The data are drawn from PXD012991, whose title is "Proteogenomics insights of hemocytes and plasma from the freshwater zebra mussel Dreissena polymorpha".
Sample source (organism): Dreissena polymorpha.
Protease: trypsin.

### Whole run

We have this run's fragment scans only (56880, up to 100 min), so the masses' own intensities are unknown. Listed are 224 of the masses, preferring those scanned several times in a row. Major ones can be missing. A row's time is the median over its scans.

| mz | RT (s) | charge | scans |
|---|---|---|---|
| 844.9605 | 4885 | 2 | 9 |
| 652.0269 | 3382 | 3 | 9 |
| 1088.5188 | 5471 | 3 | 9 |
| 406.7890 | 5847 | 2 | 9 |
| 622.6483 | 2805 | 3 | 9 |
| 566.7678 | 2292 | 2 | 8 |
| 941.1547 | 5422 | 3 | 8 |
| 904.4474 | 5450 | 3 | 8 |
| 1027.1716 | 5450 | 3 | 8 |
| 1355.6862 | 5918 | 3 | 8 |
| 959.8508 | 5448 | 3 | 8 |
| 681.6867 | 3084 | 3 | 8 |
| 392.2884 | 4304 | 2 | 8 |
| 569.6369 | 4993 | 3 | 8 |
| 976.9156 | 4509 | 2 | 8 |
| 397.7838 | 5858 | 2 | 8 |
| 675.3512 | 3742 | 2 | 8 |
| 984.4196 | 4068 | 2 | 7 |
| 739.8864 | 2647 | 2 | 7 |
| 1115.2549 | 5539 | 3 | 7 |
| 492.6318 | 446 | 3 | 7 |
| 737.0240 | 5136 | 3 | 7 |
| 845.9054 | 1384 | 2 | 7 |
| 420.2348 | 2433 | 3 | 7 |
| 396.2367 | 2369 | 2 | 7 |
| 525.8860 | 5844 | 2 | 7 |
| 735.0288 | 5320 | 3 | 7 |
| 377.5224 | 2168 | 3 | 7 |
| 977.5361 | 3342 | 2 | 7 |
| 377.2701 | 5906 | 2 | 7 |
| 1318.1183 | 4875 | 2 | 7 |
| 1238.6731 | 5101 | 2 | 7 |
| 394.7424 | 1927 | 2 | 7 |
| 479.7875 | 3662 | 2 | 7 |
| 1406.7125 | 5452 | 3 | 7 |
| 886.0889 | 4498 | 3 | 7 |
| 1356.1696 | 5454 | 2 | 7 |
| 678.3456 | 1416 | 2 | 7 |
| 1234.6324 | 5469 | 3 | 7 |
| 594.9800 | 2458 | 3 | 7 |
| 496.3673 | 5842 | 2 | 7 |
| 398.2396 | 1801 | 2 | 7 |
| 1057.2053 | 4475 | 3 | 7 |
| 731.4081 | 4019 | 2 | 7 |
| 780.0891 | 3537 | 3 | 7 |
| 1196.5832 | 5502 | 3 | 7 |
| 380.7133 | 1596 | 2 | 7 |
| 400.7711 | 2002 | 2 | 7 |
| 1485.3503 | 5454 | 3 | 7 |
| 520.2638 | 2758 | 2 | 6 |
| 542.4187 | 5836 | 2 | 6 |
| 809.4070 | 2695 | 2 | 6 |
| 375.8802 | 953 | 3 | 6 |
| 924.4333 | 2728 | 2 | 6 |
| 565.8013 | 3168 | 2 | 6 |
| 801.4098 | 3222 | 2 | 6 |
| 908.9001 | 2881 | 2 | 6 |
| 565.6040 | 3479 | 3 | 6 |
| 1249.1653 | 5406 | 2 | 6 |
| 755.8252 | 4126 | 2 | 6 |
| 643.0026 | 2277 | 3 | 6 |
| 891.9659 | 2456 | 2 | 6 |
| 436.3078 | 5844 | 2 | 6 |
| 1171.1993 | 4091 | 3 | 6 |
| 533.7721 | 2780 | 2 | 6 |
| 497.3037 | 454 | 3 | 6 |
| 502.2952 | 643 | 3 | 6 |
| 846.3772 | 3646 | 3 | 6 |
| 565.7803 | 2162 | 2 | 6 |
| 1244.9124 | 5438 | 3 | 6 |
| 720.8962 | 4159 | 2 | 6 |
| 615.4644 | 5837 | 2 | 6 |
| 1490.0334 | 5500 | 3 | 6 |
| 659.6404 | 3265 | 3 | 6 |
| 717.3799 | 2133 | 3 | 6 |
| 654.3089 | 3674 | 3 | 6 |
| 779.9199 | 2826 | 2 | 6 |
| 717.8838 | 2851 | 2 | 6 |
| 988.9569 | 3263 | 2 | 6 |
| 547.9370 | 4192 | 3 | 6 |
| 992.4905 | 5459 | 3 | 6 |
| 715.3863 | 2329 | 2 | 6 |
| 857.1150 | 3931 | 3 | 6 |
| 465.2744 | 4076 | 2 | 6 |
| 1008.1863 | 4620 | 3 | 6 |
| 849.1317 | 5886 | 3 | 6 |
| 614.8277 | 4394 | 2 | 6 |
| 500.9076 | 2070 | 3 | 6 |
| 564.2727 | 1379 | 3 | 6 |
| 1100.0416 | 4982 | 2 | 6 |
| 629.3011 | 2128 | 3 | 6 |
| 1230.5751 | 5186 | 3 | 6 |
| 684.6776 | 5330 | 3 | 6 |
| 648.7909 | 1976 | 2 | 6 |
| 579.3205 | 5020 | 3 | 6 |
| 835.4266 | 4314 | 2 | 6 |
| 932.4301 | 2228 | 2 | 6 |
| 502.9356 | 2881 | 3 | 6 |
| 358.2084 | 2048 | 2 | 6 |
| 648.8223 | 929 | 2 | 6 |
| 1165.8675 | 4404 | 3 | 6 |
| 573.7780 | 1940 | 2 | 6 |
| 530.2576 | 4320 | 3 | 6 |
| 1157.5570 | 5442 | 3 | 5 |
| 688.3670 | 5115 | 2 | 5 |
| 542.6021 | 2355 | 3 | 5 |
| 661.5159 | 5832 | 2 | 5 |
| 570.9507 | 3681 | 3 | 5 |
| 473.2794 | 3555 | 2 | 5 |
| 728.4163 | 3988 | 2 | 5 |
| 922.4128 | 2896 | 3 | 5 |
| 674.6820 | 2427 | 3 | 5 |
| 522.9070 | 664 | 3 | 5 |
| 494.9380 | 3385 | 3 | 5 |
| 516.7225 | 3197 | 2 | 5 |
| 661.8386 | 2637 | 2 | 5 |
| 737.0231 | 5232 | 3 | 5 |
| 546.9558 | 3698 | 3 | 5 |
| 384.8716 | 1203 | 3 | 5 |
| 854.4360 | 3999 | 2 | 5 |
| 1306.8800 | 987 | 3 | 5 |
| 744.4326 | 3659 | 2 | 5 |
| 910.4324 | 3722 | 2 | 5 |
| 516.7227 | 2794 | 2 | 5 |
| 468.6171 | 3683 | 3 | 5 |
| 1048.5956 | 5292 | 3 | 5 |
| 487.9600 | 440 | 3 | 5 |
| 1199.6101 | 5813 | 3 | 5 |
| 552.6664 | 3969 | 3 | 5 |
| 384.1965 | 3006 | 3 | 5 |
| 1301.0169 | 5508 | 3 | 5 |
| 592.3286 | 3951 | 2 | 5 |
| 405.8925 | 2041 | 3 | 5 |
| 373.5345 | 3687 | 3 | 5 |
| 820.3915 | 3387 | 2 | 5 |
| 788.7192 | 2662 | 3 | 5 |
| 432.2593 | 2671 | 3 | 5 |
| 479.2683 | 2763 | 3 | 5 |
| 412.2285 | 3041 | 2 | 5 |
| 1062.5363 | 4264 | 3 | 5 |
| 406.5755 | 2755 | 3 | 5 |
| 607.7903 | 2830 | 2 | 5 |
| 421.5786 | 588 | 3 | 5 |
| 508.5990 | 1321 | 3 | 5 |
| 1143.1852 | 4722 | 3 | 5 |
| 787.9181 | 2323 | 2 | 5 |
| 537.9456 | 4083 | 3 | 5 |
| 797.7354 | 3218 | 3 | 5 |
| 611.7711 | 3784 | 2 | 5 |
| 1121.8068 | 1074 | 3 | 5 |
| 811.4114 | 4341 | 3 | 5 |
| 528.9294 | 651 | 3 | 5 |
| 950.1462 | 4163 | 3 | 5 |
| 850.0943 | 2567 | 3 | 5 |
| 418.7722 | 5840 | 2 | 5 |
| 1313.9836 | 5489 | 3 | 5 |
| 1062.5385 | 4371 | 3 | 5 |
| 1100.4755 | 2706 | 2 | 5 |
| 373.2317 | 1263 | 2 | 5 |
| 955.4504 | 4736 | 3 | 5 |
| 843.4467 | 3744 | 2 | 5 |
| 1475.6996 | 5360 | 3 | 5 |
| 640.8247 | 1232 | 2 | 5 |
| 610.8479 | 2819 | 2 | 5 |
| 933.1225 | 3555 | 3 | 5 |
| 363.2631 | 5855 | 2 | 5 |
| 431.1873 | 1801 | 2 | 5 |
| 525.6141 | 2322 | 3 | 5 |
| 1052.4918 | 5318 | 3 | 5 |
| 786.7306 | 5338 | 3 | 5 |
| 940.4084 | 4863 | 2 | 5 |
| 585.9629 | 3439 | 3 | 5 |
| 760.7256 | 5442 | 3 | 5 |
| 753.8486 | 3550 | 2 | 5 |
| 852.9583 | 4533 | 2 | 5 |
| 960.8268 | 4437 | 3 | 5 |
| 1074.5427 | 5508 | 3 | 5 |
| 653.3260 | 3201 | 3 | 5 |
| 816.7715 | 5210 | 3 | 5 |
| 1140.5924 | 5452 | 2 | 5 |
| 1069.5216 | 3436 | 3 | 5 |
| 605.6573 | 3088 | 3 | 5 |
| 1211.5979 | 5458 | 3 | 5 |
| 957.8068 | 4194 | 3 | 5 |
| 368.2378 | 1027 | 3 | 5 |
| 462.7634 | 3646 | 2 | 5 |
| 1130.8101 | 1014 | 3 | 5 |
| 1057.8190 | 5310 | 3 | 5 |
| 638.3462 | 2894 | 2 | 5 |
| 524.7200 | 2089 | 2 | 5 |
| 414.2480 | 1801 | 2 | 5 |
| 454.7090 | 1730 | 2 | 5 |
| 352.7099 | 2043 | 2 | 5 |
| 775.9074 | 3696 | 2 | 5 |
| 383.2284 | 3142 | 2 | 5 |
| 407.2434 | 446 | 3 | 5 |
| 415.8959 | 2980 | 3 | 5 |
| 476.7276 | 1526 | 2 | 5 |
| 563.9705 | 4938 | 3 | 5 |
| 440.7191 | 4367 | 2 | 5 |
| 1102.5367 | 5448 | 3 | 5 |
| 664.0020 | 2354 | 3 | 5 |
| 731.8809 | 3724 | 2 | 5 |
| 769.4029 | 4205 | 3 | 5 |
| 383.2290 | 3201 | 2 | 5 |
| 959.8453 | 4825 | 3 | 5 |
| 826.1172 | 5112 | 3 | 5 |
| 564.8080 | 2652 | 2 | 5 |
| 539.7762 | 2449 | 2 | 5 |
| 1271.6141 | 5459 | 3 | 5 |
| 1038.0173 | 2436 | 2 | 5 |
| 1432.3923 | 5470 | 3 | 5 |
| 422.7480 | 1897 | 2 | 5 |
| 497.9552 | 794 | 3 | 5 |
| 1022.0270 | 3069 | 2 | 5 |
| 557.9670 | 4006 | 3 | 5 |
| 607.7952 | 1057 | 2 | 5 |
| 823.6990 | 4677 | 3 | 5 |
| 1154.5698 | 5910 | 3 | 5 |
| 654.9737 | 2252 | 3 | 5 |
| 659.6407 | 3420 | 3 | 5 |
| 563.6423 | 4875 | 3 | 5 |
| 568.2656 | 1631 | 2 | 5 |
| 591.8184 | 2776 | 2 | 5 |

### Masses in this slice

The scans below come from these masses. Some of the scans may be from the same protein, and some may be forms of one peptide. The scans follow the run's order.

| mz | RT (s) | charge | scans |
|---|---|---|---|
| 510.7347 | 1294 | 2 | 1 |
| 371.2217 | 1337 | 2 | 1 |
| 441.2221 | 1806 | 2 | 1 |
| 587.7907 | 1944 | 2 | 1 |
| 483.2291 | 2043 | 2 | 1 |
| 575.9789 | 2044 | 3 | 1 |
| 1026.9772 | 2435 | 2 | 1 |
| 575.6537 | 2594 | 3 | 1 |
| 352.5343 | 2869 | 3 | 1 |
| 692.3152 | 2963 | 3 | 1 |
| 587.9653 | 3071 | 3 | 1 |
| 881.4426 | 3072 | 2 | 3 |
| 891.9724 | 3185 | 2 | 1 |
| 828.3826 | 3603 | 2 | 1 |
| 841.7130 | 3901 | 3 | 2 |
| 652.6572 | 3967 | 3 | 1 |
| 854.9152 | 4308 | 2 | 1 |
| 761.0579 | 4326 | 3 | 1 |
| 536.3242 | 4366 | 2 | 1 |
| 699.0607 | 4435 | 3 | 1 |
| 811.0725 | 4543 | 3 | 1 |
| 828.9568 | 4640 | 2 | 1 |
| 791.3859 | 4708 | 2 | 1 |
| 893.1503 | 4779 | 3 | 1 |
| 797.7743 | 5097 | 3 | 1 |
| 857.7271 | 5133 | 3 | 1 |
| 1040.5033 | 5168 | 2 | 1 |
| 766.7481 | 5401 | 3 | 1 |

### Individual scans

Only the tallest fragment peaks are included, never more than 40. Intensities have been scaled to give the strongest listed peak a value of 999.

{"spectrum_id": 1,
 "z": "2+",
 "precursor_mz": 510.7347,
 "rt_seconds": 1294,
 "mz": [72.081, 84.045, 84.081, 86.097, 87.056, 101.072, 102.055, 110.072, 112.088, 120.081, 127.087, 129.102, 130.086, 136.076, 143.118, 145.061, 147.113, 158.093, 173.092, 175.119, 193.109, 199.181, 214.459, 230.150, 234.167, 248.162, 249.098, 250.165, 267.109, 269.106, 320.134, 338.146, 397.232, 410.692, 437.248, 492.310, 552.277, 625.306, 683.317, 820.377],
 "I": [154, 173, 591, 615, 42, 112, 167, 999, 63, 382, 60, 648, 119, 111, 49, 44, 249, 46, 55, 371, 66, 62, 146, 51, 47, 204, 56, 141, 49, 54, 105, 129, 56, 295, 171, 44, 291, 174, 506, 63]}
Sequence: AEHMDVYR
Confidence: very high, 99%
Runners-up: none
Source protein: Ectonucleotide pyrophosphatase/phosphodiesterase family member 5 (DPMN_032503, A0A9D4RKB4)
Fragment annotation:
  110.072 Imm-H
  683.317 y5+
  175.119 y1+
  410.692 y6++
  552.277 y4+
  84.045 Imm-E-H2O
  437.248 y3+
  102.055 Imm-E
  72.081 Imm-V
  338.146 b3+
  136.076 Imm-Y
  320.134 b3-H2O+
  820.377 y6+
  112.088 Imm-R-NH3
  249.098 internal EH-H2O
  173.092 a2+
  269.106 internal HM
  267.109 internal EH
  158.093 y1-NH3+

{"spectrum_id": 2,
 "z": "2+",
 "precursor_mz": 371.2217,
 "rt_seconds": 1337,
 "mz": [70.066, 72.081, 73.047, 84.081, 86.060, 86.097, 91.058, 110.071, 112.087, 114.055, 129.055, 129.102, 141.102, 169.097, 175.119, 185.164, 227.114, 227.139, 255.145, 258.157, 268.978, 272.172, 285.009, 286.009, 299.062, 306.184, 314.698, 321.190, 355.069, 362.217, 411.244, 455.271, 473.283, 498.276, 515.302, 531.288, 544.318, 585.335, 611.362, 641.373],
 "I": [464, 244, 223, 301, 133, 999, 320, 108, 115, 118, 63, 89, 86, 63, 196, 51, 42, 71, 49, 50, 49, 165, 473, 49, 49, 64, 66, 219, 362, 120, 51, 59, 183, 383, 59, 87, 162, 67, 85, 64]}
Sequence: unknown

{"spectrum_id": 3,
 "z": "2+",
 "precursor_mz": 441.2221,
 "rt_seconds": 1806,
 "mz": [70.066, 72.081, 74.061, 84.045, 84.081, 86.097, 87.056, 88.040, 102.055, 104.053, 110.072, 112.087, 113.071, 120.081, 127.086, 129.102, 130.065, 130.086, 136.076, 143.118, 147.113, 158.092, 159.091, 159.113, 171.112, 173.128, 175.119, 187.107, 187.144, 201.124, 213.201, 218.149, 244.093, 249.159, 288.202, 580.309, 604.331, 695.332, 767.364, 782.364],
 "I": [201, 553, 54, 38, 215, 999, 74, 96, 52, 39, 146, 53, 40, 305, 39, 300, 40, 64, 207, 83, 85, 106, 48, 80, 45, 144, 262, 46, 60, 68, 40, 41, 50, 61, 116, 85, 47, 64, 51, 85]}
Sequence: VSDYEIR
Confidence: very high, 98%
Runners-up: none
Source protein: DNA sliding clamp PCNA (DPMN_027015, A0A9D4LUG0)
Fragment annotation:
  86.097 Imm-L/I
  72.081 Imm-V
  175.119 y1+
  136.076 Imm-Y
  288.202 y2+
  158.092 y1-NH3+
  88.040 Imm-D
  782.364 y6+
  580.309 y4+
  159.113 a2+
  695.332 y5+
  112.087 Imm-R-NH3
  102.055 Imm-E
  187.107 b2+
  84.045 Imm-E-H2O

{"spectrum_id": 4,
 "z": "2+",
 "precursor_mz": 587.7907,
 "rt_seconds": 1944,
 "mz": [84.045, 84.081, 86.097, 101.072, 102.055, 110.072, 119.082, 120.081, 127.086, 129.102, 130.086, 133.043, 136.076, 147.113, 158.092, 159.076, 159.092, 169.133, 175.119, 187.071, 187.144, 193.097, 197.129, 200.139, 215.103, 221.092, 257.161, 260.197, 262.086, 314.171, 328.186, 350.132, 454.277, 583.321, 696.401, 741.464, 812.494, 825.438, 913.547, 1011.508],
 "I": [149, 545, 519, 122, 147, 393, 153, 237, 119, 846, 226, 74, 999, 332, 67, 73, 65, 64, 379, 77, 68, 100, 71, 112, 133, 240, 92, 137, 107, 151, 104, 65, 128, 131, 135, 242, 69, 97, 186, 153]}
Sequence: YGEEIEGHIK
Confidence: very high, 99%
Runners-up: none
Source protein: UMP-CMP kinase (DPMN_073872, A0A9D4BMS1)
Fragment annotation:
  136.076 Imm-Y
  129.102 y1-H2O+
  84.081 Imm-K-NH3
  86.097 Imm-L/I
  110.072 Imm-H
  147.113 y1+
  221.092 b2+
  130.086 y1-NH3+
  1011.508 y9+
  84.045 Imm-E-H2O
  102.055 Imm-E
  260.197 y2+
  696.401 y6+
  583.321 y5+
  454.277 y4+
  193.097 a2+
  825.438 y7+
  187.071 internal GE
  159.076 internal GE-CO
  350.132 b3+

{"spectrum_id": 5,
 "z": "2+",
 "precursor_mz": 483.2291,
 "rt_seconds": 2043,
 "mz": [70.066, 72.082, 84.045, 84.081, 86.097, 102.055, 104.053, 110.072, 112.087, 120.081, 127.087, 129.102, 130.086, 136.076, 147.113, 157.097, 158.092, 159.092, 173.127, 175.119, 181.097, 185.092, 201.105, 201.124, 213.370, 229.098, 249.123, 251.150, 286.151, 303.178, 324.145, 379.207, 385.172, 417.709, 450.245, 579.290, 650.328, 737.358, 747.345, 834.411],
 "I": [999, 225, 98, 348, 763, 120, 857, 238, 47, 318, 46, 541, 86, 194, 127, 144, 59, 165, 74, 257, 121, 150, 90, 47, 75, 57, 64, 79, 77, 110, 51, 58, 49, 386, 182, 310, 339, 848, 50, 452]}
Sequence: MPSAEFQR
Confidence: very high, 99%
Runners-up: none
Source protein: DNA sliding clamp PCNA (DPMN_027015, A0A9D4LUG0)
Fragment annotation:
  70.066 Imm-P
  104.053 Imm-M
  737.358 y6+
  834.411 y7+
  417.709 y7++
  650.328 y5+
  120.081 Imm-F
  579.290 y4+
  175.119 y1+
  450.245 y3+
  185.092 internal PS
  157.097 internal PS-CO
  102.055 Imm-E
  303.178 y2+
  84.045 Imm-E-H2O
  201.105 a2+
  286.151 y2-NH3+
  158.092 y1-NH3+
  229.098 b2+
  385.172 internal PSAE
  112.087 Imm-R-NH3

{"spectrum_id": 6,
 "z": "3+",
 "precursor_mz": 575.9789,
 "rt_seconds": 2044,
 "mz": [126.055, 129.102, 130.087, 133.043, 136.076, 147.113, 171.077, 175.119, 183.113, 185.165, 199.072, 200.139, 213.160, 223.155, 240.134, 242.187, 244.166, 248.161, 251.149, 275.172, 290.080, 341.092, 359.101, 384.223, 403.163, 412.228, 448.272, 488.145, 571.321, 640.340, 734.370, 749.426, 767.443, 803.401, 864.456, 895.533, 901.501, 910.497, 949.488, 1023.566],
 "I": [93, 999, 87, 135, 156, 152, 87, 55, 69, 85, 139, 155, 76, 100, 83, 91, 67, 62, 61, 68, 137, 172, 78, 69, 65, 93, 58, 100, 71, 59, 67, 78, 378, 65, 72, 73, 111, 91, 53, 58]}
Sequence: ESC(+57.02)EIVLKPVSHTVK
Confidence: high, 90%
Runners-up: none
Source protein: Calcium uniporter protein (DPMN_035706, A0A9D4RN81)
Fragment annotation:
  129.102 y1-H2O+
  767.443 y7+
  147.113 y1+
  199.072 b2-H2O+
  133.043 Imm-C(cam)
  488.145 b4-H2O+
  130.087 y1-NH3+
  749.426 y7-H2O+
  359.101 b3-H2O+
  895.533 y8+
  571.321 y5+
  384.223 y7++
  403.163 internal C(+57.02)EI
  448.272 y8++

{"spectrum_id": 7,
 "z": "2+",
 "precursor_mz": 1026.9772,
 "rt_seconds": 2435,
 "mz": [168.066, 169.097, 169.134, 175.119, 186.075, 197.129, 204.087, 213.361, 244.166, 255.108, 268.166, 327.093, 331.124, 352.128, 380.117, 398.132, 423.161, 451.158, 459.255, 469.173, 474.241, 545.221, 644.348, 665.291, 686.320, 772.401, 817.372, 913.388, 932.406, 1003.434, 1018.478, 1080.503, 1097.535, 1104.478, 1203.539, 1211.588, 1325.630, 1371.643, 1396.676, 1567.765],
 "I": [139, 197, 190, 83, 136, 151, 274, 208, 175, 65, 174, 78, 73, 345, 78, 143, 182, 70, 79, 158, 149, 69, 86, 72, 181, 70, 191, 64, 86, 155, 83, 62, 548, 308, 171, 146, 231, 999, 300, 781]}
Sequence: GNGDAAPVPAVTADENDSQPK
Confidence: high, 90%
Runners-up: none
Source protein: EF-hand domain-containing protein (DPMN_106686, A0A9D4K5L5)
Fragment annotation:
  1371.643 y13+
  1567.765 y15+
  1104.478 y10+
  169.097 internal AP
  817.372 y7+
  169.134 internal PV-CO
  686.320 y13++
  244.166 y2+
  268.166 internal APV
  1203.539 y11+
  469.173 b6-NH3+
  1003.434 y9+
  197.129 internal PV
  398.132 b5-NH3+
  932.406 y8+
  1018.478 parent-NH3++
  459.255 y4+
  327.093 b4-NH3+
  331.124 internal DSQ
  665.291 b8-NH3+

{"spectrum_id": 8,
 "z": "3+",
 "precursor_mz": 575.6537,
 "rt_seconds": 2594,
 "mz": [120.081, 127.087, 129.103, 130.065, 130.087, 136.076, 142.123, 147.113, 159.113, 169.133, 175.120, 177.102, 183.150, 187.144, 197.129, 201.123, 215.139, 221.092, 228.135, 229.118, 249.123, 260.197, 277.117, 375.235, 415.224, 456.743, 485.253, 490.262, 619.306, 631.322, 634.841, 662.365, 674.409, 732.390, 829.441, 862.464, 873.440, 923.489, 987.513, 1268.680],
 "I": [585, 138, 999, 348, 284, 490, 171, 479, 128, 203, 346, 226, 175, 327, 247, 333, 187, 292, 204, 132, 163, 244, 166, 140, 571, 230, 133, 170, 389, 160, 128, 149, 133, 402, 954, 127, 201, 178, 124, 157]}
Sequence: none found

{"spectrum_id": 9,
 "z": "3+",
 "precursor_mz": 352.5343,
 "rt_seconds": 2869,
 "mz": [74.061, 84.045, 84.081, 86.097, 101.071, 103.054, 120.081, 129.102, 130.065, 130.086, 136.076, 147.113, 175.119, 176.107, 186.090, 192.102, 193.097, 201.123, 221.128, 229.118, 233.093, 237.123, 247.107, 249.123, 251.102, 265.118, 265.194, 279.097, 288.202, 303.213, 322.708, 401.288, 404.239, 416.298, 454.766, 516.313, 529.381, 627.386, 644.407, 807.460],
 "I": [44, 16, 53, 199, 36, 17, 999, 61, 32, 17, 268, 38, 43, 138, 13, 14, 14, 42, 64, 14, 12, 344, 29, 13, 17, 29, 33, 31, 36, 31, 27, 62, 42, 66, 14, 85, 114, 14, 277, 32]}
Sequence: FTYDLLRK
Confidence: very high, 99%
Runners-up: none
Source protein: Uncharacterized protein (DPMN_041603, A0A9D4HW75)
Fragment annotation:
  120.081 Imm-F
  237.123 internal TY-CO
  644.407 y5+
  136.076 Imm-Y
  86.097 Imm-L/I
  529.381 y4+
  416.298 y3+
  221.128 a2+
  129.102 y1-H2O+
  84.081 Imm-K-NH3
  74.061 y1++
  404.239 y6++
  201.123 internal DL-CO
  147.113 y1+
  265.194 y4++
  279.097 internal YD
  303.213 y2+
  247.107 internal TY-H2O
  265.118 internal TY
  322.708 y5++
  130.086 y1-NH3+
  251.102 internal YD-CO
  454.766 y7++
  229.118 internal DL
  627.386 y5-NH3+
  249.123 b2+

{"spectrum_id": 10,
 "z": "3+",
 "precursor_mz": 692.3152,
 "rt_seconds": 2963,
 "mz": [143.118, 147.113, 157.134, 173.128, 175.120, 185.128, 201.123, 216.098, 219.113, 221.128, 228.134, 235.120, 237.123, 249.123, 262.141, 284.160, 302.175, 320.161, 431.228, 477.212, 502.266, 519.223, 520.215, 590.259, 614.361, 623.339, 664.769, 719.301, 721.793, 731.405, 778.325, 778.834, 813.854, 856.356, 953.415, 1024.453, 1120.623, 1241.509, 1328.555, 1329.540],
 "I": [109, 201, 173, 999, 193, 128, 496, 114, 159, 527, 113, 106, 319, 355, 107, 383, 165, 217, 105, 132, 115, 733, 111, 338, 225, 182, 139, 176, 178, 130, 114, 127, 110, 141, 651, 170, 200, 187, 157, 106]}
Sequence: SLTFALNSGC(+57.02)APHEAPC(+57.02)DK
Confidence: very high, 99%
Runners-up: none
Source protein: Uncharacterized protein (DPMN_063137, A0A9D4HJW3)
Fragment annotation:
  173.128 a2+
  519.223 y4+
  953.415 y8+
  221.128 internal TF-CO
  201.123 b2+
  284.160 b3-H2O+
  249.123 internal TF
  590.259 y5+
  320.161 internal TFA
  147.113 y1+
  1241.509 y11+
  721.793 y13++
  719.301 y6+
  157.134 internal AL-CO
  1024.453 y9+
  302.175 b3+
  219.113 internal FA
  1328.555 y12+
  856.356 y7+
  664.769 y12++
  477.212 y8++
  185.128 internal AL
  778.834 y14++ iso1
  502.266 b5-H2O+
  778.325 y14++
  228.134 internal LN
  813.854 y15++
  262.141 y2+
  235.120 internal PH
  431.228 b4-H2O+

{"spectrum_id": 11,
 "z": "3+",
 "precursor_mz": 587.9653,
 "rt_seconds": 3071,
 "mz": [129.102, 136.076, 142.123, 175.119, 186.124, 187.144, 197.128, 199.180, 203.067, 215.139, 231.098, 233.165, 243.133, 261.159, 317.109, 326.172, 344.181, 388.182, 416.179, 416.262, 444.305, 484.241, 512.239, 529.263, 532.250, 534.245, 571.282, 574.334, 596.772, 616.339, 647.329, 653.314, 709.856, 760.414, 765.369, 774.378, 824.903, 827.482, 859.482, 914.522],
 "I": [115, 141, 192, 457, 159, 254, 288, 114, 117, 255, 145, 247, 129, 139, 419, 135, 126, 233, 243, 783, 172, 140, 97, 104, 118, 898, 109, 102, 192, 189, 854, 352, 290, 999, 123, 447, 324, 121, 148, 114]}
Sequence: LTELIEQC(+57.02)ESDLRR
Confidence: very high, 99%
Runners-up: none
Source protein: Calcium uniporter protein (DPMN_035706, A0A9D4RN81)
Fragment annotation:
  175.119 y1+
  774.378 y12++
  653.314 y10++
  824.903 y13++
  709.856 y11++
  197.128 b2-H2O+
  215.139 b2+
  187.144 a2+
  596.772 y9++
  444.305 y3+
  326.172 b3-H2O+
  344.181 b3+
  765.369 y12-H2O++
  532.250 y8++

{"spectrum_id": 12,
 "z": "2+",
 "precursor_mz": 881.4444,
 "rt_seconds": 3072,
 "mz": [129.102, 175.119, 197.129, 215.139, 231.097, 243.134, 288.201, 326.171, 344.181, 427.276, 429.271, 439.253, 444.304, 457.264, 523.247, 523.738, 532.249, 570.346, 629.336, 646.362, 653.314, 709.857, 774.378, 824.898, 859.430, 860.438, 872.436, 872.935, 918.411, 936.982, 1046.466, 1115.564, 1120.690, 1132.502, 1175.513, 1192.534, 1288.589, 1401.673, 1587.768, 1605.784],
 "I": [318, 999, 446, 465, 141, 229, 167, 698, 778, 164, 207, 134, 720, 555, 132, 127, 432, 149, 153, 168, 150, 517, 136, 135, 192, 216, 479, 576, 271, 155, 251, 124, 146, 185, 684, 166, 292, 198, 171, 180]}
Same neutral mass as scan 11, in a different charge state and at about the same time. Recurring here: that scan's b3+, y1+, y3+, y8++, y10++, y11++, y12++ and y13++.
Sequence: LTELIEQC(+57.02)ESDLRR
Confidence: very high, 99%
Runners-up: none
Source protein: Calcium uniporter protein (DPMN_035706, A0A9D4RN81)
Fragment annotation:
  175.119 y1+
  344.181 b3+
  444.304 y3+
  326.171 b3-H2O+
  1175.513 y9-NH3+
  872.935 parent-NH3++
  457.264 b4+
  709.857 y11++
  872.436 parent-H2O++
  215.139 b2+
  197.129 b2-H2O+
  532.249 y8++
  1288.589 y10-NH3+
  918.411 y7-NH3+
  1046.466 y8-NH3+
  243.134 internal EL
  429.271 a4+
  1401.673 y11-NH3+
  1587.768 b13+
  646.362 y5+
  1192.534 y9+
  427.276 y3-NH3+
  629.336 y5-NH3+
  653.314 y10++
  570.346 b5+
  231.097 internal TE
  774.378 y12++
  824.898 y13++
  439.253 b4-H2O+
  523.247 y8-H2O++
  523.738 y8-NH3++

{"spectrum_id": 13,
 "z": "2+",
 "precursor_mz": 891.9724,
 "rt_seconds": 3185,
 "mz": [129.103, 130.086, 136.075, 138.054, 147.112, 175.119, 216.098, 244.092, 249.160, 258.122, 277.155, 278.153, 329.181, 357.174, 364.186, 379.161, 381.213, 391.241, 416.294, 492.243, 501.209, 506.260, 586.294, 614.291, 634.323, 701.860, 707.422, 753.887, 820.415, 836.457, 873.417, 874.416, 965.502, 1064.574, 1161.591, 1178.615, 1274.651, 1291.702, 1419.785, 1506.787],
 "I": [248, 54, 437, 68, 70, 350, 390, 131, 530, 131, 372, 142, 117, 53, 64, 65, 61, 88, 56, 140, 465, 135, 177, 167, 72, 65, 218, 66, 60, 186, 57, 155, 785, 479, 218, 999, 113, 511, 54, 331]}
Sequence: LYSQLNVEEYQLKR
Confidence: very high, 99%
Runners-up: none
Source protein: Calcium uniporter protein (DPMN_035706, A0A9D4RN81)
Fragment annotation:
  1178.615 y9+
  965.502 y7+
  249.160 a2+
  1291.702 y10+
  1064.574 y8+
  136.075 Imm-Y
  216.098 internal SQ
  277.155 b2+
  175.119 y1+
  1506.787 y12+
  1161.591 y9-NH3+
  707.422 y5+
  836.457 y6+
  492.243 b4+
  329.181 internal SQL
  1274.651 y10-NH3+
  753.887 y12++
  379.161 internal YSQ
  701.860 y11-NH3++
  364.186 b3+
  416.294 y3+

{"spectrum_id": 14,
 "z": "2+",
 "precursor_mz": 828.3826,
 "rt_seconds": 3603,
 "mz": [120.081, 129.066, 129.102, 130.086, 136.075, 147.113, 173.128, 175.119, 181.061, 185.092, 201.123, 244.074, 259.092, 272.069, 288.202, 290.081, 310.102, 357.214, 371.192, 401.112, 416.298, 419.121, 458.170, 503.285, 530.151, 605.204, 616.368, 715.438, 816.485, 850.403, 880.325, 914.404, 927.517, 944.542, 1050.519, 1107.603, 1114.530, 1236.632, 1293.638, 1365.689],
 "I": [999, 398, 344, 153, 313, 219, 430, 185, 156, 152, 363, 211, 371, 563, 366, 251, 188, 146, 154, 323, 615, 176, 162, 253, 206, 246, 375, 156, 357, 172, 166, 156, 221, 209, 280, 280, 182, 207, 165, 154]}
Sequence: EC(+57.02)EEYQTVLEQVK with an M+1 precursor
Confidence: very high, 99%
Runners-up: none
Source protein: Ubiquitin-like domain-containing protein (DPMN_138656, A0A9D4G7K9)
Fragment annotation:
  272.069 b2-H2O+
  173.128 internal TV-CO
  616.368 y5+
  259.092 internal EE
  201.123 internal TV
  816.485 y7+
  129.102 y1-H2O+
  401.112 b3-H2O+
  136.075 Imm-Y
  1107.603 y9+
  503.285 y4+
  290.081 b2+
  927.517 y8-NH3+
  147.113 y1+
  944.542 y8+
  530.151 b4-H2O+
  419.121 b3+
  715.438 y6+
  1365.689 y11+
  371.192 internal LEQ
  130.086 y1-NH3+
  357.214 y3-NH3+

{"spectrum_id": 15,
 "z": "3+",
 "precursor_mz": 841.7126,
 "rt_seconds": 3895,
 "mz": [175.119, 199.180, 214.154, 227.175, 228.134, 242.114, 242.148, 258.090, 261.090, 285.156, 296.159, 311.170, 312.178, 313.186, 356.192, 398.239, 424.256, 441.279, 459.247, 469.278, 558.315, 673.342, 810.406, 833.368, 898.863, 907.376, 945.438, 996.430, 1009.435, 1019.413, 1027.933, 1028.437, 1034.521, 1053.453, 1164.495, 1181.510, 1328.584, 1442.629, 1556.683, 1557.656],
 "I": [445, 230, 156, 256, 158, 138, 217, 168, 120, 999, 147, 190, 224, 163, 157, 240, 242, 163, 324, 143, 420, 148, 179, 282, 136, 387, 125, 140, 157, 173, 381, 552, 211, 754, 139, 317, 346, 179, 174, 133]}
Sequence: GVQLAPGSPC(+57.02)NNFQGYC(+57.02)DVFHR
Confidence: very high, 99%
Runners-up: none
Source protein: ADAM10 endopeptidase (DPMN_033265, A0A9D4M5B7)
Fragment annotation:
  285.156 b3+
  1053.453 y8+
  1028.437 y17++ iso1
  175.119 y1+
  558.315 y4+
  907.376 y14++
  1027.933 y17++
  1328.584 y10+
  459.247 y3+
  1181.510 y9+
  833.368 y6+
  398.239 b4+
  312.178 y2+
  242.148 internal QL
  1442.629 y11+
  1556.683 y12+
  1019.413 y17-NH3++
  258.090 internal PC(+57.02)
  313.186 internal QLA
  441.279 a5+
  228.134 internal VQ
  214.154 internal QL-CO
  673.342 y5+
  469.278 b5+
  996.430 y7+
  1164.495 y9-NH3+
  242.114 internal PGS
  898.863 y14-NH3++

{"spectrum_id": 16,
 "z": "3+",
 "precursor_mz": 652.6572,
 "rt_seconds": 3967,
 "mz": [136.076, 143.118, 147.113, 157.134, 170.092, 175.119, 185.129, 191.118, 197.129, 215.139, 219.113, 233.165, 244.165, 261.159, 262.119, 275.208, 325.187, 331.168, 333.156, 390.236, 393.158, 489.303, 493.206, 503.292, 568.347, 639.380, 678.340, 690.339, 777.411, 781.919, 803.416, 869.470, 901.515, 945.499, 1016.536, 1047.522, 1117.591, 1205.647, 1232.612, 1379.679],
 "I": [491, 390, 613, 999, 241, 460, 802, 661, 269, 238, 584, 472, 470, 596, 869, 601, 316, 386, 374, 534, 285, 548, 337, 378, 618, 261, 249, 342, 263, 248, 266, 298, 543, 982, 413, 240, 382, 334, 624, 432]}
Sequence: IAFNMFDTDGNQIVDKK
Confidence: very high, 99%
Runners-up: none
Source protein: EF-hand domain-containing protein (DPMN_106686, A0A9D4K5L5)
Fragment annotation:
  157.134 a2+
  185.129 b2+
  1232.612 y11+
  147.113 y1+
  275.208 y2+
  489.303 y4+
  901.515 y8+
  390.236 y3+
  1379.679 y12+
  1016.536 y9+
  1117.591 y10+
  333.156 internal AFN
  690.339 y12++
  393.158 internal FNM

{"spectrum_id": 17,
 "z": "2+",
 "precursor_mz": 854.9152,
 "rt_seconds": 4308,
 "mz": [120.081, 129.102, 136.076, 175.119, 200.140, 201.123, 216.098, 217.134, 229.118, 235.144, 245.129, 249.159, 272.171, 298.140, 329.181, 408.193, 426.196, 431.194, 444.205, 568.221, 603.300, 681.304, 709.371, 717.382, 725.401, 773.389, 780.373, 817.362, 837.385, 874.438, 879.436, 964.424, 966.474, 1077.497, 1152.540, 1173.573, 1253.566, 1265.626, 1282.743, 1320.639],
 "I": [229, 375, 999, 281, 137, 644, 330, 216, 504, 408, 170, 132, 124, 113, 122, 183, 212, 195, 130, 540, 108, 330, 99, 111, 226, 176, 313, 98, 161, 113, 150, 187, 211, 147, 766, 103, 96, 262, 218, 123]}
Sequence: DLSQIGESVVIC(+57.02)C(+57.02)TK
Confidence: very high, 99%
Runners-up: none
Source protein: DNA sliding clamp PCNA (DPMN_027015, A0A9D4LUG0)
Fragment annotation:
  1152.540 y10+
  201.123 a2+
  568.221 y4+
  229.118 b2+
  129.102 y1-H2O+
  681.304 y5+
  216.098 internal SQ
  780.373 y6+
  1265.626 y11+
  426.196 b4-H2O+
  966.474 y8+
  408.193 y3+
  879.436 y7+
  1077.497 y9-H2O+
  444.205 b4+
  329.181 internal LSQ
  298.140 b3-H2O+

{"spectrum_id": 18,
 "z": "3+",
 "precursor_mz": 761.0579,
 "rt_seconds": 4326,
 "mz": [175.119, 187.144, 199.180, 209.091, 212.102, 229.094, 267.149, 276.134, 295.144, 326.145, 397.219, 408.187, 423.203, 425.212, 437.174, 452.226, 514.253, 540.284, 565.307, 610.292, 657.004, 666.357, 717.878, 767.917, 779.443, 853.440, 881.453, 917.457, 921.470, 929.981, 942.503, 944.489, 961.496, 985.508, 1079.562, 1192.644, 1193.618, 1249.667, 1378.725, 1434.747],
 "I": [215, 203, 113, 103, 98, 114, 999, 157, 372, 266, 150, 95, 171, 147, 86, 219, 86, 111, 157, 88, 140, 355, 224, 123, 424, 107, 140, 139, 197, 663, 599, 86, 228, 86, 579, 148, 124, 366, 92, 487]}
Sequence: FFQPGGNVGQGLHYLTINYR
Confidence: very high, 99%
Runners-up: none
Source protein: Uncharacterized protein (DPMN_041603, A0A9D4HW75)
Fragment annotation:
  267.149 a2+
  929.981 y17++
  942.503 y7+
  1079.562 y8+
  1434.747 y12+
  779.443 y6+
  295.144 b2+
  1249.667 y10+
  666.357 y5+
  326.145 internal PGGN
  717.878 y12++
  452.226 y3+
  175.119 y1+
  921.470 y17-NH3++
  423.203 b3+
  565.307 y4+
  276.134 internal FQ
  1192.644 y9+
  425.212 internal PGGNV
  881.453 y16++
  229.094 internal GGN
  540.284 y8++
  212.102 internal PGG

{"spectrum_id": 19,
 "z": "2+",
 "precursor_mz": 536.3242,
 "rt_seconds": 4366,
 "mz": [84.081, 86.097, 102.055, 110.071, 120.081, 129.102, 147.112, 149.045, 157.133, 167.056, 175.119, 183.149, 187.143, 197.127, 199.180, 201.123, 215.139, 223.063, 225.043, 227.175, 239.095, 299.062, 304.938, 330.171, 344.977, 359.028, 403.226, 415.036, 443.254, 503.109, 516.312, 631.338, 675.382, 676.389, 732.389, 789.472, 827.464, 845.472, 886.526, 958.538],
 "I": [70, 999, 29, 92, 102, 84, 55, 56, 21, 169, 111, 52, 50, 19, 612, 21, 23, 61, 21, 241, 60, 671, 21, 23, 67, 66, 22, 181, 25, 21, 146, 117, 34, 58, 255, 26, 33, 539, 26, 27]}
Sequence: LILTDLVER
Confidence: very high, 99%
Runners-up: none
Source protein: Uncharacterized protein (DPMN_193659, A0A9D4BEQ6)
Fragment annotation:
  86.097 Imm-L/I
  199.180 a2+
  845.472 y7+
  732.389 y6+
  227.175 b2+
  516.312 y4+
  631.338 y5+
  175.119 y1+
  187.143 internal LT-CO
  827.464 y7-H2O+
  102.055 Imm-E
  215.139 internal LT
  403.226 y3+
  197.127 internal LT-H2O

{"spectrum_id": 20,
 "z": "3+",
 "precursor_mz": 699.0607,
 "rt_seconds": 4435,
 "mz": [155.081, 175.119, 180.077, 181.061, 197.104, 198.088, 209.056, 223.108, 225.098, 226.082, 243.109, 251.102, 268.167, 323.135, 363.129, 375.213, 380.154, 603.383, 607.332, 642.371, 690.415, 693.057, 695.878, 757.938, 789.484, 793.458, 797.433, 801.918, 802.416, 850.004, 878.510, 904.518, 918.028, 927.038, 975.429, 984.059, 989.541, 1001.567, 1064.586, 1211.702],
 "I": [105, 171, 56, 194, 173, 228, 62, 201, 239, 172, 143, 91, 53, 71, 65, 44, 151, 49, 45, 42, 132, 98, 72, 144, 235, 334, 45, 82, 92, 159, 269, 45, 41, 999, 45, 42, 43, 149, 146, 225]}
Sequence: QNPGLAFRPLPDVSTTLIR
Confidence: very high, 99%
Runners-up: none
Source protein: Sodium/potassium-transporting ATPase subunit beta (DPMN_140854, A0A9D4G8I1)
Fragment annotation:
  927.038 y17++
  793.458 y14++
  878.510 y16++
  225.098 b2-H2O+
  789.484 y7+
  1211.702 y11+
  226.082 b2-NH3+
  175.119 y1+
  850.004 y15++
  380.154 b4-NH3+
  1001.567 y9+
  757.938 y13++
  243.109 b2+
  690.415 y6+
  155.081 internal PG
  693.057 parent-H2O+++
  323.135 b3-NH3+
  268.167 internal PGL
  603.383 y5+
  904.518 y8+
  375.213 internal AFR
  984.059 y18++
  642.371 internal PGLAFR
  918.028 y17-H2O++

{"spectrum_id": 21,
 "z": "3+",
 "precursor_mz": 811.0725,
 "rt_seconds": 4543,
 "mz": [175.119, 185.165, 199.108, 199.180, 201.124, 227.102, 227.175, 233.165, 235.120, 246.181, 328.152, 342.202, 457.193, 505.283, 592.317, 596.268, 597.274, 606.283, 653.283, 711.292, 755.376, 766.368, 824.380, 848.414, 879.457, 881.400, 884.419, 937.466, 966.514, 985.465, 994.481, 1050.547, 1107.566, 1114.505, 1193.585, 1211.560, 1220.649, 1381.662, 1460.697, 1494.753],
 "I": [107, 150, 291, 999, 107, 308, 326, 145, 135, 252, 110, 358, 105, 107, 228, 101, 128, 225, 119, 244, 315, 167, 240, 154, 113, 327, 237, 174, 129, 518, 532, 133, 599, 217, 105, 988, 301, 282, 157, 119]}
Sequence: LLDLDTEHLGIPETEYSC(+57.02)VVK
Confidence: very high, 99%
Runners-up: none
Source protein: DNA sliding clamp PCNA (DPMN_027015, A0A9D4LUG0)
Fragment annotation:
  199.180 a2+
  1211.560 y10+
  1107.566 b10+
  985.465 y8+
  342.202 b3+
  227.175 b2+
  755.376 y6+
  227.102 internal PE
  1220.649 b11+
  199.108 internal PE-CO
  1381.662 y12+
  246.181 y2+
  884.419 y7+
  592.317 y5+
  606.283 y10++
  1114.505 y9+
  937.466 b8+
  1050.547 b9+
  597.274 y10-H2O++
  1494.753 y13+
  328.152 internal PET
  505.283 y4+
  457.193 internal PETE

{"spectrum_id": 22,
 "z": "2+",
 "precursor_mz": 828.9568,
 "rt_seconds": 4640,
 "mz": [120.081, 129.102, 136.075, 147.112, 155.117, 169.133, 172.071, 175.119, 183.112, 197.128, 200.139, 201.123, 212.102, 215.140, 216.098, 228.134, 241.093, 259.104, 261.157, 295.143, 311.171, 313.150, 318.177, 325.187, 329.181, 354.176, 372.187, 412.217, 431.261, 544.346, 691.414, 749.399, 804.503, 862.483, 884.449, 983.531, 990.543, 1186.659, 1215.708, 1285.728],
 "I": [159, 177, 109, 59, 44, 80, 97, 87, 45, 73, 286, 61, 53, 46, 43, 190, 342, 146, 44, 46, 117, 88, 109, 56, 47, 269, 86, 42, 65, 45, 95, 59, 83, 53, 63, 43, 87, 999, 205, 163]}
Sequence: NGSIVPVQITC(+57.02)SLLR
Confidence: very high, 99%
Runners-up: none
Source protein: UMP-CMP kinase (DPMN_073872, A0A9D4BMS1)
Fragment annotation:
  1186.659 y10+
  241.093 b3-H2O+
  200.139 internal VQ-CO
  354.176 b4-H2O+
  228.134 internal VQ
  1285.728 y11+
  259.104 b3+
  172.071 b2+
  175.119 y1+
  990.543 y8+
  372.187 b4+
  169.133 internal VP-CO
  197.128 internal VP
  201.123 internal SI
  749.399 y6+
  325.187 internal PVQ
  862.483 y7+
  215.140 internal IT
  183.112 internal SI-H2O

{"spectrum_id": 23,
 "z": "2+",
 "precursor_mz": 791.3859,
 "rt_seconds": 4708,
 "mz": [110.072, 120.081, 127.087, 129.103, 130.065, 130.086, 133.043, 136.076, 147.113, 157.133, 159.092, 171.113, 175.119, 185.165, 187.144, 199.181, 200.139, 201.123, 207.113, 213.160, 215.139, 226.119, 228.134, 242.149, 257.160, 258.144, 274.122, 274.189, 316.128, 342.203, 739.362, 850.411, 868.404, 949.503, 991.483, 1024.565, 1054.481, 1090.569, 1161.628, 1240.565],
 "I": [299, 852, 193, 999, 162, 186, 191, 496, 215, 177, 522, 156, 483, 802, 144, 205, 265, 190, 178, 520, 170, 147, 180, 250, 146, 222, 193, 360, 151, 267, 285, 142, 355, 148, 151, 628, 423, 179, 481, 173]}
Sequence: VLEWWESTFEQK
Confidence: very high, 99%
Runners-up: none
Source protein: peptidylprolyl isomerase (DPMN_014399, A0A9D4NBN1)
Fragment annotation:
  129.103 y1-H2O+
  120.081 Imm-F
  185.165 a2+
  159.092 Imm-W
  213.160 b2+
  1054.481 y8+
  868.404 y7+
  739.362 y6+
  342.203 b3+
  258.144 y2-NH3+
  147.113 y1+
  130.086 y1-NH3+
  1240.565 y9+
  316.128 internal EW
  257.160 y2-H2O+

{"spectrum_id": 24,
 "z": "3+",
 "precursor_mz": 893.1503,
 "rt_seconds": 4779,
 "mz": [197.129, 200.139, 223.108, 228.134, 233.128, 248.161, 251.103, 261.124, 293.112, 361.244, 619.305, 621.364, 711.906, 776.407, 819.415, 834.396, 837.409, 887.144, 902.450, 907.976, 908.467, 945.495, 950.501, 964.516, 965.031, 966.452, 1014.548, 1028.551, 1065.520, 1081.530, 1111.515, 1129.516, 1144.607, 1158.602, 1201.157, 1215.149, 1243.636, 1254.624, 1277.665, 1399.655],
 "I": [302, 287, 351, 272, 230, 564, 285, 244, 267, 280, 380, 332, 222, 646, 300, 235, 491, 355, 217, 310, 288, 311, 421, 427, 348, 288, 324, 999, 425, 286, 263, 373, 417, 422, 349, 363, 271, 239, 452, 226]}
Sequence: ERDLIQQIEEYRLQIQPYLTK with an M+1 precursor
Confidence: high, 85%
Runners-up: none
Source protein: Calcium uniporter protein (DPMN_035706, A0A9D4RN81)
Fragment annotation:
  1028.551 b16++
  248.161 y2+
  964.516 b15++
  1158.602 b18++
  619.305 b10-NH3++
  1215.149 b19++
  887.144 parent-NH3+++
  621.364 y5+
  907.976 b14++
  361.244 y3+
  1254.624 b10+
  711.906 y11++

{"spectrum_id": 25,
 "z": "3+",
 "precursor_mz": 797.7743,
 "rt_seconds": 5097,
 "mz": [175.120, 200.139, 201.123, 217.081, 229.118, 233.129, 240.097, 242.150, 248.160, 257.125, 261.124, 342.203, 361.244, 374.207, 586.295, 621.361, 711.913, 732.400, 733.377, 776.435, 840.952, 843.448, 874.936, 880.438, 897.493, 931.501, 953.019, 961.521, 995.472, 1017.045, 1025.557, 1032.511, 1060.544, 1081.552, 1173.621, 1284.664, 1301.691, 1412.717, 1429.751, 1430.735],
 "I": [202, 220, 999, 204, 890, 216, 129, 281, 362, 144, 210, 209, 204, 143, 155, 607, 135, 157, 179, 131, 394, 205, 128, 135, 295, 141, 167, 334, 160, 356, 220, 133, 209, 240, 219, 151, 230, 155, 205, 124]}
Sequence: DLIQQIEEYRLQIQPYLTK
Confidence: high, 90%
Runners-up: none
Source protein: Calcium uniporter protein (DPMN_035706, A0A9D4RN81)
Fragment annotation:
  201.123 a2+
  229.118 b2+
  621.361 y5+
  840.952 y13++
  248.160 y2+
  1017.045 y16-NH3++
  961.521 y15++
  897.493 y14++
  242.150 internal IQ
  1025.557 y16++
  233.129 internal PY-CO
  261.124 internal PY
  342.203 b3+
  361.244 y3+
  953.019 y15-NH3++
  732.400 y6-NH3+
  257.125 internal QQ
  374.207 internal PYL
  711.913 y11++
  776.435 y12++

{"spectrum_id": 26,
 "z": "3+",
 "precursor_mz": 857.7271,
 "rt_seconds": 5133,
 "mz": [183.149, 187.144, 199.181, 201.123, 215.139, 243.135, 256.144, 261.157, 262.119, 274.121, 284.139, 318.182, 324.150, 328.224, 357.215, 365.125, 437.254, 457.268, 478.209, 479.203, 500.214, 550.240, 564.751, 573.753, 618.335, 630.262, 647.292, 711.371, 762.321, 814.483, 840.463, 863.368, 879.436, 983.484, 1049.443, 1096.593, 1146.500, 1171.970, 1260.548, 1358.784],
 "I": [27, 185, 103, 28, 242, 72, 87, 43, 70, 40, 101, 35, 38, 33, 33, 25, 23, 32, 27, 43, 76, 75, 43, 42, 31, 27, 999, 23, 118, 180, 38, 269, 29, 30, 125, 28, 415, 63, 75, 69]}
Sequence: TLIEWTAADYFNPWTDPASC(+57.02)GR
Confidence: very high, 99%
Runners-up: none
Source protein: Uncharacterized protein (DPMN_041603, A0A9D4HW75)
Fragment annotation:
  647.292 y6+
  1146.500 y10+
  863.368 y8+
  215.139 b2+
  187.144 a2+
  1049.443 y9+
  762.321 y7+
  284.139 internal PW
  256.144 internal PW-CO
  500.214 internal PWTD
  550.240 y5+
  1260.548 y11+
  243.135 internal IE
  262.119 internal FN
  479.203 y4+
  564.751 y10-H2O++
  573.753 y10++
  324.150 y6++
  328.224 b3+
  457.268 b4+
  983.484 b9-H2O+
  630.262 y6-NH3+

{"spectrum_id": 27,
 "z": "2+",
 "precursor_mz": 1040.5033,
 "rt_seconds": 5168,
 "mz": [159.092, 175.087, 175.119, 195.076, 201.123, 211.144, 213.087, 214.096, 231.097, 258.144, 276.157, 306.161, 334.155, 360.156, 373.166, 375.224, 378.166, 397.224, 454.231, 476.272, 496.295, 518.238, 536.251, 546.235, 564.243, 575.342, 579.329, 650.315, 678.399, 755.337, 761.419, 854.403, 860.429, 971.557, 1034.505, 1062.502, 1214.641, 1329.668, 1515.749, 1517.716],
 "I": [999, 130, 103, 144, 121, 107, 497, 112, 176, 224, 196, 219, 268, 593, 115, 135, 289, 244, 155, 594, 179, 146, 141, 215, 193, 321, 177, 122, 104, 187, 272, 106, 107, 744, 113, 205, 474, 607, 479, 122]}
Sequence: ETFWWDGGEPLWVTVEK with an M+1 precursor
Confidence: very high, 99%
Runners-up: none
Source protein: Ectonucleotide pyrophosphatase/phosphodiesterase family member 5 (DPMN_032503, A0A9D4RKB4)
Fragment annotation:
  159.092 Imm-W
  971.557 y8+
  1329.668 y12+
  476.272 y4+
  360.156 b3-H2O+
  213.087 b2-H2O+
  1515.749 y13+
  1214.641 y11+
  575.342 y5+
  378.166 b3+
  761.419 y6+
  334.155 internal FW
  397.224 internal PLW
  258.144 y2-H2O+
  306.161 internal FW-CO
  546.235 b4-H2O+
  276.157 y2+
  564.243 b4+
  496.295 internal PLWV
  231.097 b2+
  536.251 a4+
  375.224 y3+
  201.123 internal VT
  373.166 internal WW
  211.144 internal PL

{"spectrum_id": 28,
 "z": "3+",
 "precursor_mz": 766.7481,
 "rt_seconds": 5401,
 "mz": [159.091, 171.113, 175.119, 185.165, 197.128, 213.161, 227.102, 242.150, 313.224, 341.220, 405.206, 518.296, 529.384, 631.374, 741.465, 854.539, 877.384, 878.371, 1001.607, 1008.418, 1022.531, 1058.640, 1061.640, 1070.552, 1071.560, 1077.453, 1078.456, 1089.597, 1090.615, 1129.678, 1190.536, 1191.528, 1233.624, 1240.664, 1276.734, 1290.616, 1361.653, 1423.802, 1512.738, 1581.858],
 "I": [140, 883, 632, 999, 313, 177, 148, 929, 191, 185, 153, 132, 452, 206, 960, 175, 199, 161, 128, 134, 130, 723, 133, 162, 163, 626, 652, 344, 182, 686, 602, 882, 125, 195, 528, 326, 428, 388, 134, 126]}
Sequence: LVGGENFSAFFAGFLPDLLKR
Confidence: very high, 99%
Runners-up: none
Source protein: IPO4/5-like TPR repeats domain-containing protein (DPMN_170487, A0A9D4DXE8)
Fragment annotation:
  185.165 a2+
  741.465 y6+
  1058.640 y9+
  1129.678 y10+
  175.119 y1+
  1276.734 y11+
  529.384 y4+
  1423.802 y12+
  213.161 b2+
  854.539 y7+
  1001.607 y8+
  1581.858 y14+

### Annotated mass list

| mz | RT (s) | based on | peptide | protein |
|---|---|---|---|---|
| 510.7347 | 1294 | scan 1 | AEHMDVYR | Ectonucleotide pyrophosphatase/phosphodiesterase family member 5 (A0A9D4RKB4) |
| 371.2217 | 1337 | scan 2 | not assigned | - |
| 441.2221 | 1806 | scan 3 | VSDYEIR | DNA sliding clamp PCNA (A0A9D4LUG0) |
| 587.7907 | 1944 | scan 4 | YGEEIEGHIK | UMP-CMP kinase (A0A9D4BMS1) |
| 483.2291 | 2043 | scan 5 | MPSAEFQR | DNA sliding clamp PCNA (A0A9D4LUG0) |
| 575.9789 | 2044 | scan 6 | ESC(+57.02)EIVLKPVSHTVK | Calcium uniporter protein (A0A9D4RN81) |
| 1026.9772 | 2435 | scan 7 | GNGDAAPVPAVTADENDSQPK | EF-hand domain-containing protein (A0A9D4K5L5) |
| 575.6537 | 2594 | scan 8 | not assigned | - |
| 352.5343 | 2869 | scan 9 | FTYDLLRK | Uncharacterized protein (A0A9D4HW75) |
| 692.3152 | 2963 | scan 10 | SLTFALNSGC(+57.02)APHEAPC(+57.02)DK | Uncharacterized protein (A0A9D4HJW3) |
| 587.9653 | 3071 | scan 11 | LTELIEQC(+57.02)ESDLRR | Calcium uniporter protein (A0A9D4RN81) |
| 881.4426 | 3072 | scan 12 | LTELIEQC(+57.02)ESDLRR | Calcium uniporter protein (A0A9D4RN81) |
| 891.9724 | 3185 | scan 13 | LYSQLNVEEYQLKR | Calcium uniporter protein (A0A9D4RN81) |
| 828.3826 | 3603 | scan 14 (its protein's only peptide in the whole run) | EC(+57.02)EEYQTVLEQVK with an M+1 precursor | Ubiquitin-like domain-containing protein (A0A9D4G7K9) (rests on one peptide) |
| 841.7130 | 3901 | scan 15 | GVQLAPGSPC(+57.02)NNFQGYC(+57.02)DVFHR | ADAM10 endopeptidase (A0A9D4M5B7) |
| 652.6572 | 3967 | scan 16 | IAFNMFDTDGNQIVDKK | EF-hand domain-containing protein (A0A9D4K5L5) |
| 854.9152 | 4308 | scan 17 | DLSQIGESVVIC(+57.02)C(+57.02)TK | DNA sliding clamp PCNA (A0A9D4LUG0) |
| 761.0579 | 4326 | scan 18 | FFQPGGNVGQGLHYLTINYR | Uncharacterized protein (A0A9D4HW75) |
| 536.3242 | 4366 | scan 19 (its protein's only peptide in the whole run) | LILTDLVER | Uncharacterized protein (A0A9D4BEQ6) (rests on one peptide) |
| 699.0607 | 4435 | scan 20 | QNPGLAFRPLPDVSTTLIR | Sodium/potassium-transporting ATPase subunit beta (A0A9D4G8I1) |
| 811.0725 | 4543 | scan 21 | LLDLDTEHLGIPETEYSC(+57.02)VVK | DNA sliding clamp PCNA (A0A9D4LUG0) |
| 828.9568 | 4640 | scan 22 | NGSIVPVQITC(+57.02)SLLR | UMP-CMP kinase (A0A9D4BMS1) |
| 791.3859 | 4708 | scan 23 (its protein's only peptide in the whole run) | VLEWWESTFEQK | peptidylprolyl isomerase (A0A9D4NBN1) (rests on one peptide) |
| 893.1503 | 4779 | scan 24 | ERDLIQQIEEYRLQIQPYLTK with an M+1 precursor | Calcium uniporter protein (A0A9D4RN81) |
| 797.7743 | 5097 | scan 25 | DLIQQIEEYRLQIQPYLTK | Calcium uniporter protein (A0A9D4RN81) |
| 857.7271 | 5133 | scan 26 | TLIEWTAADYFNPWTDPASC(+57.02)GR | Uncharacterized protein (A0A9D4HW75) |
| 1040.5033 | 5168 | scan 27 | ETFWWDGGEPLWVTVEK with an M+1 precursor | Ectonucleotide pyrophosphatase/phosphodiesterase family member 5 (A0A9D4RKB4) |
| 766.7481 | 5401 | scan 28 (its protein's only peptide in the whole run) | LVGGENFSAFFAGFLPDLLKR | IPO4/5-like TPR repeats domain-containing protein (A0A9D4DXE8) (rests on one peptide) |

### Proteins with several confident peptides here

- Scans 1 and 27: 2 peptides of Ectonucleotide pyrophosphatase/phosphodiesterase family member 5 (DPMN_032503, A0A9D4RKB4). These scans cover residues 102-118 and 281-288 of its 424 residues.
- Scans 3, 5, 17 and 21: 4 peptides of DNA sliding clamp PCNA (DPMN_027015, A0A9D4LUG0). These scans cover residues 111-146 and 150-164 of its 260 residues.
- Scans 4 and 22: 2 peptides of UMP-CMP kinase (DPMN_073872, A0A9D4BMS1). These scans cover residues 50-74 of its 193 residues.
- Scans 6, 11, 12, 13, 24 and 25: 5 peptides of Calcium uniporter protein (DPMN_035706, A0A9D4RN81). These scans cover residues 77-91, 169-203 and 303-316 of its 330 residues.
- Scans 7 and 16: 2 peptides of EF-hand domain-containing protein (DPMN_106686, A0A9D4K5L5). These scans cover residues 27-43 and 82-102 of its 305 residues.
- Scans 9, 18 and 26: 3 peptides of Uncharacterized protein (DPMN_041603, A0A9D4HW75). These scans cover residues 16-37, 119-126 and 175-194 of its 237 residues.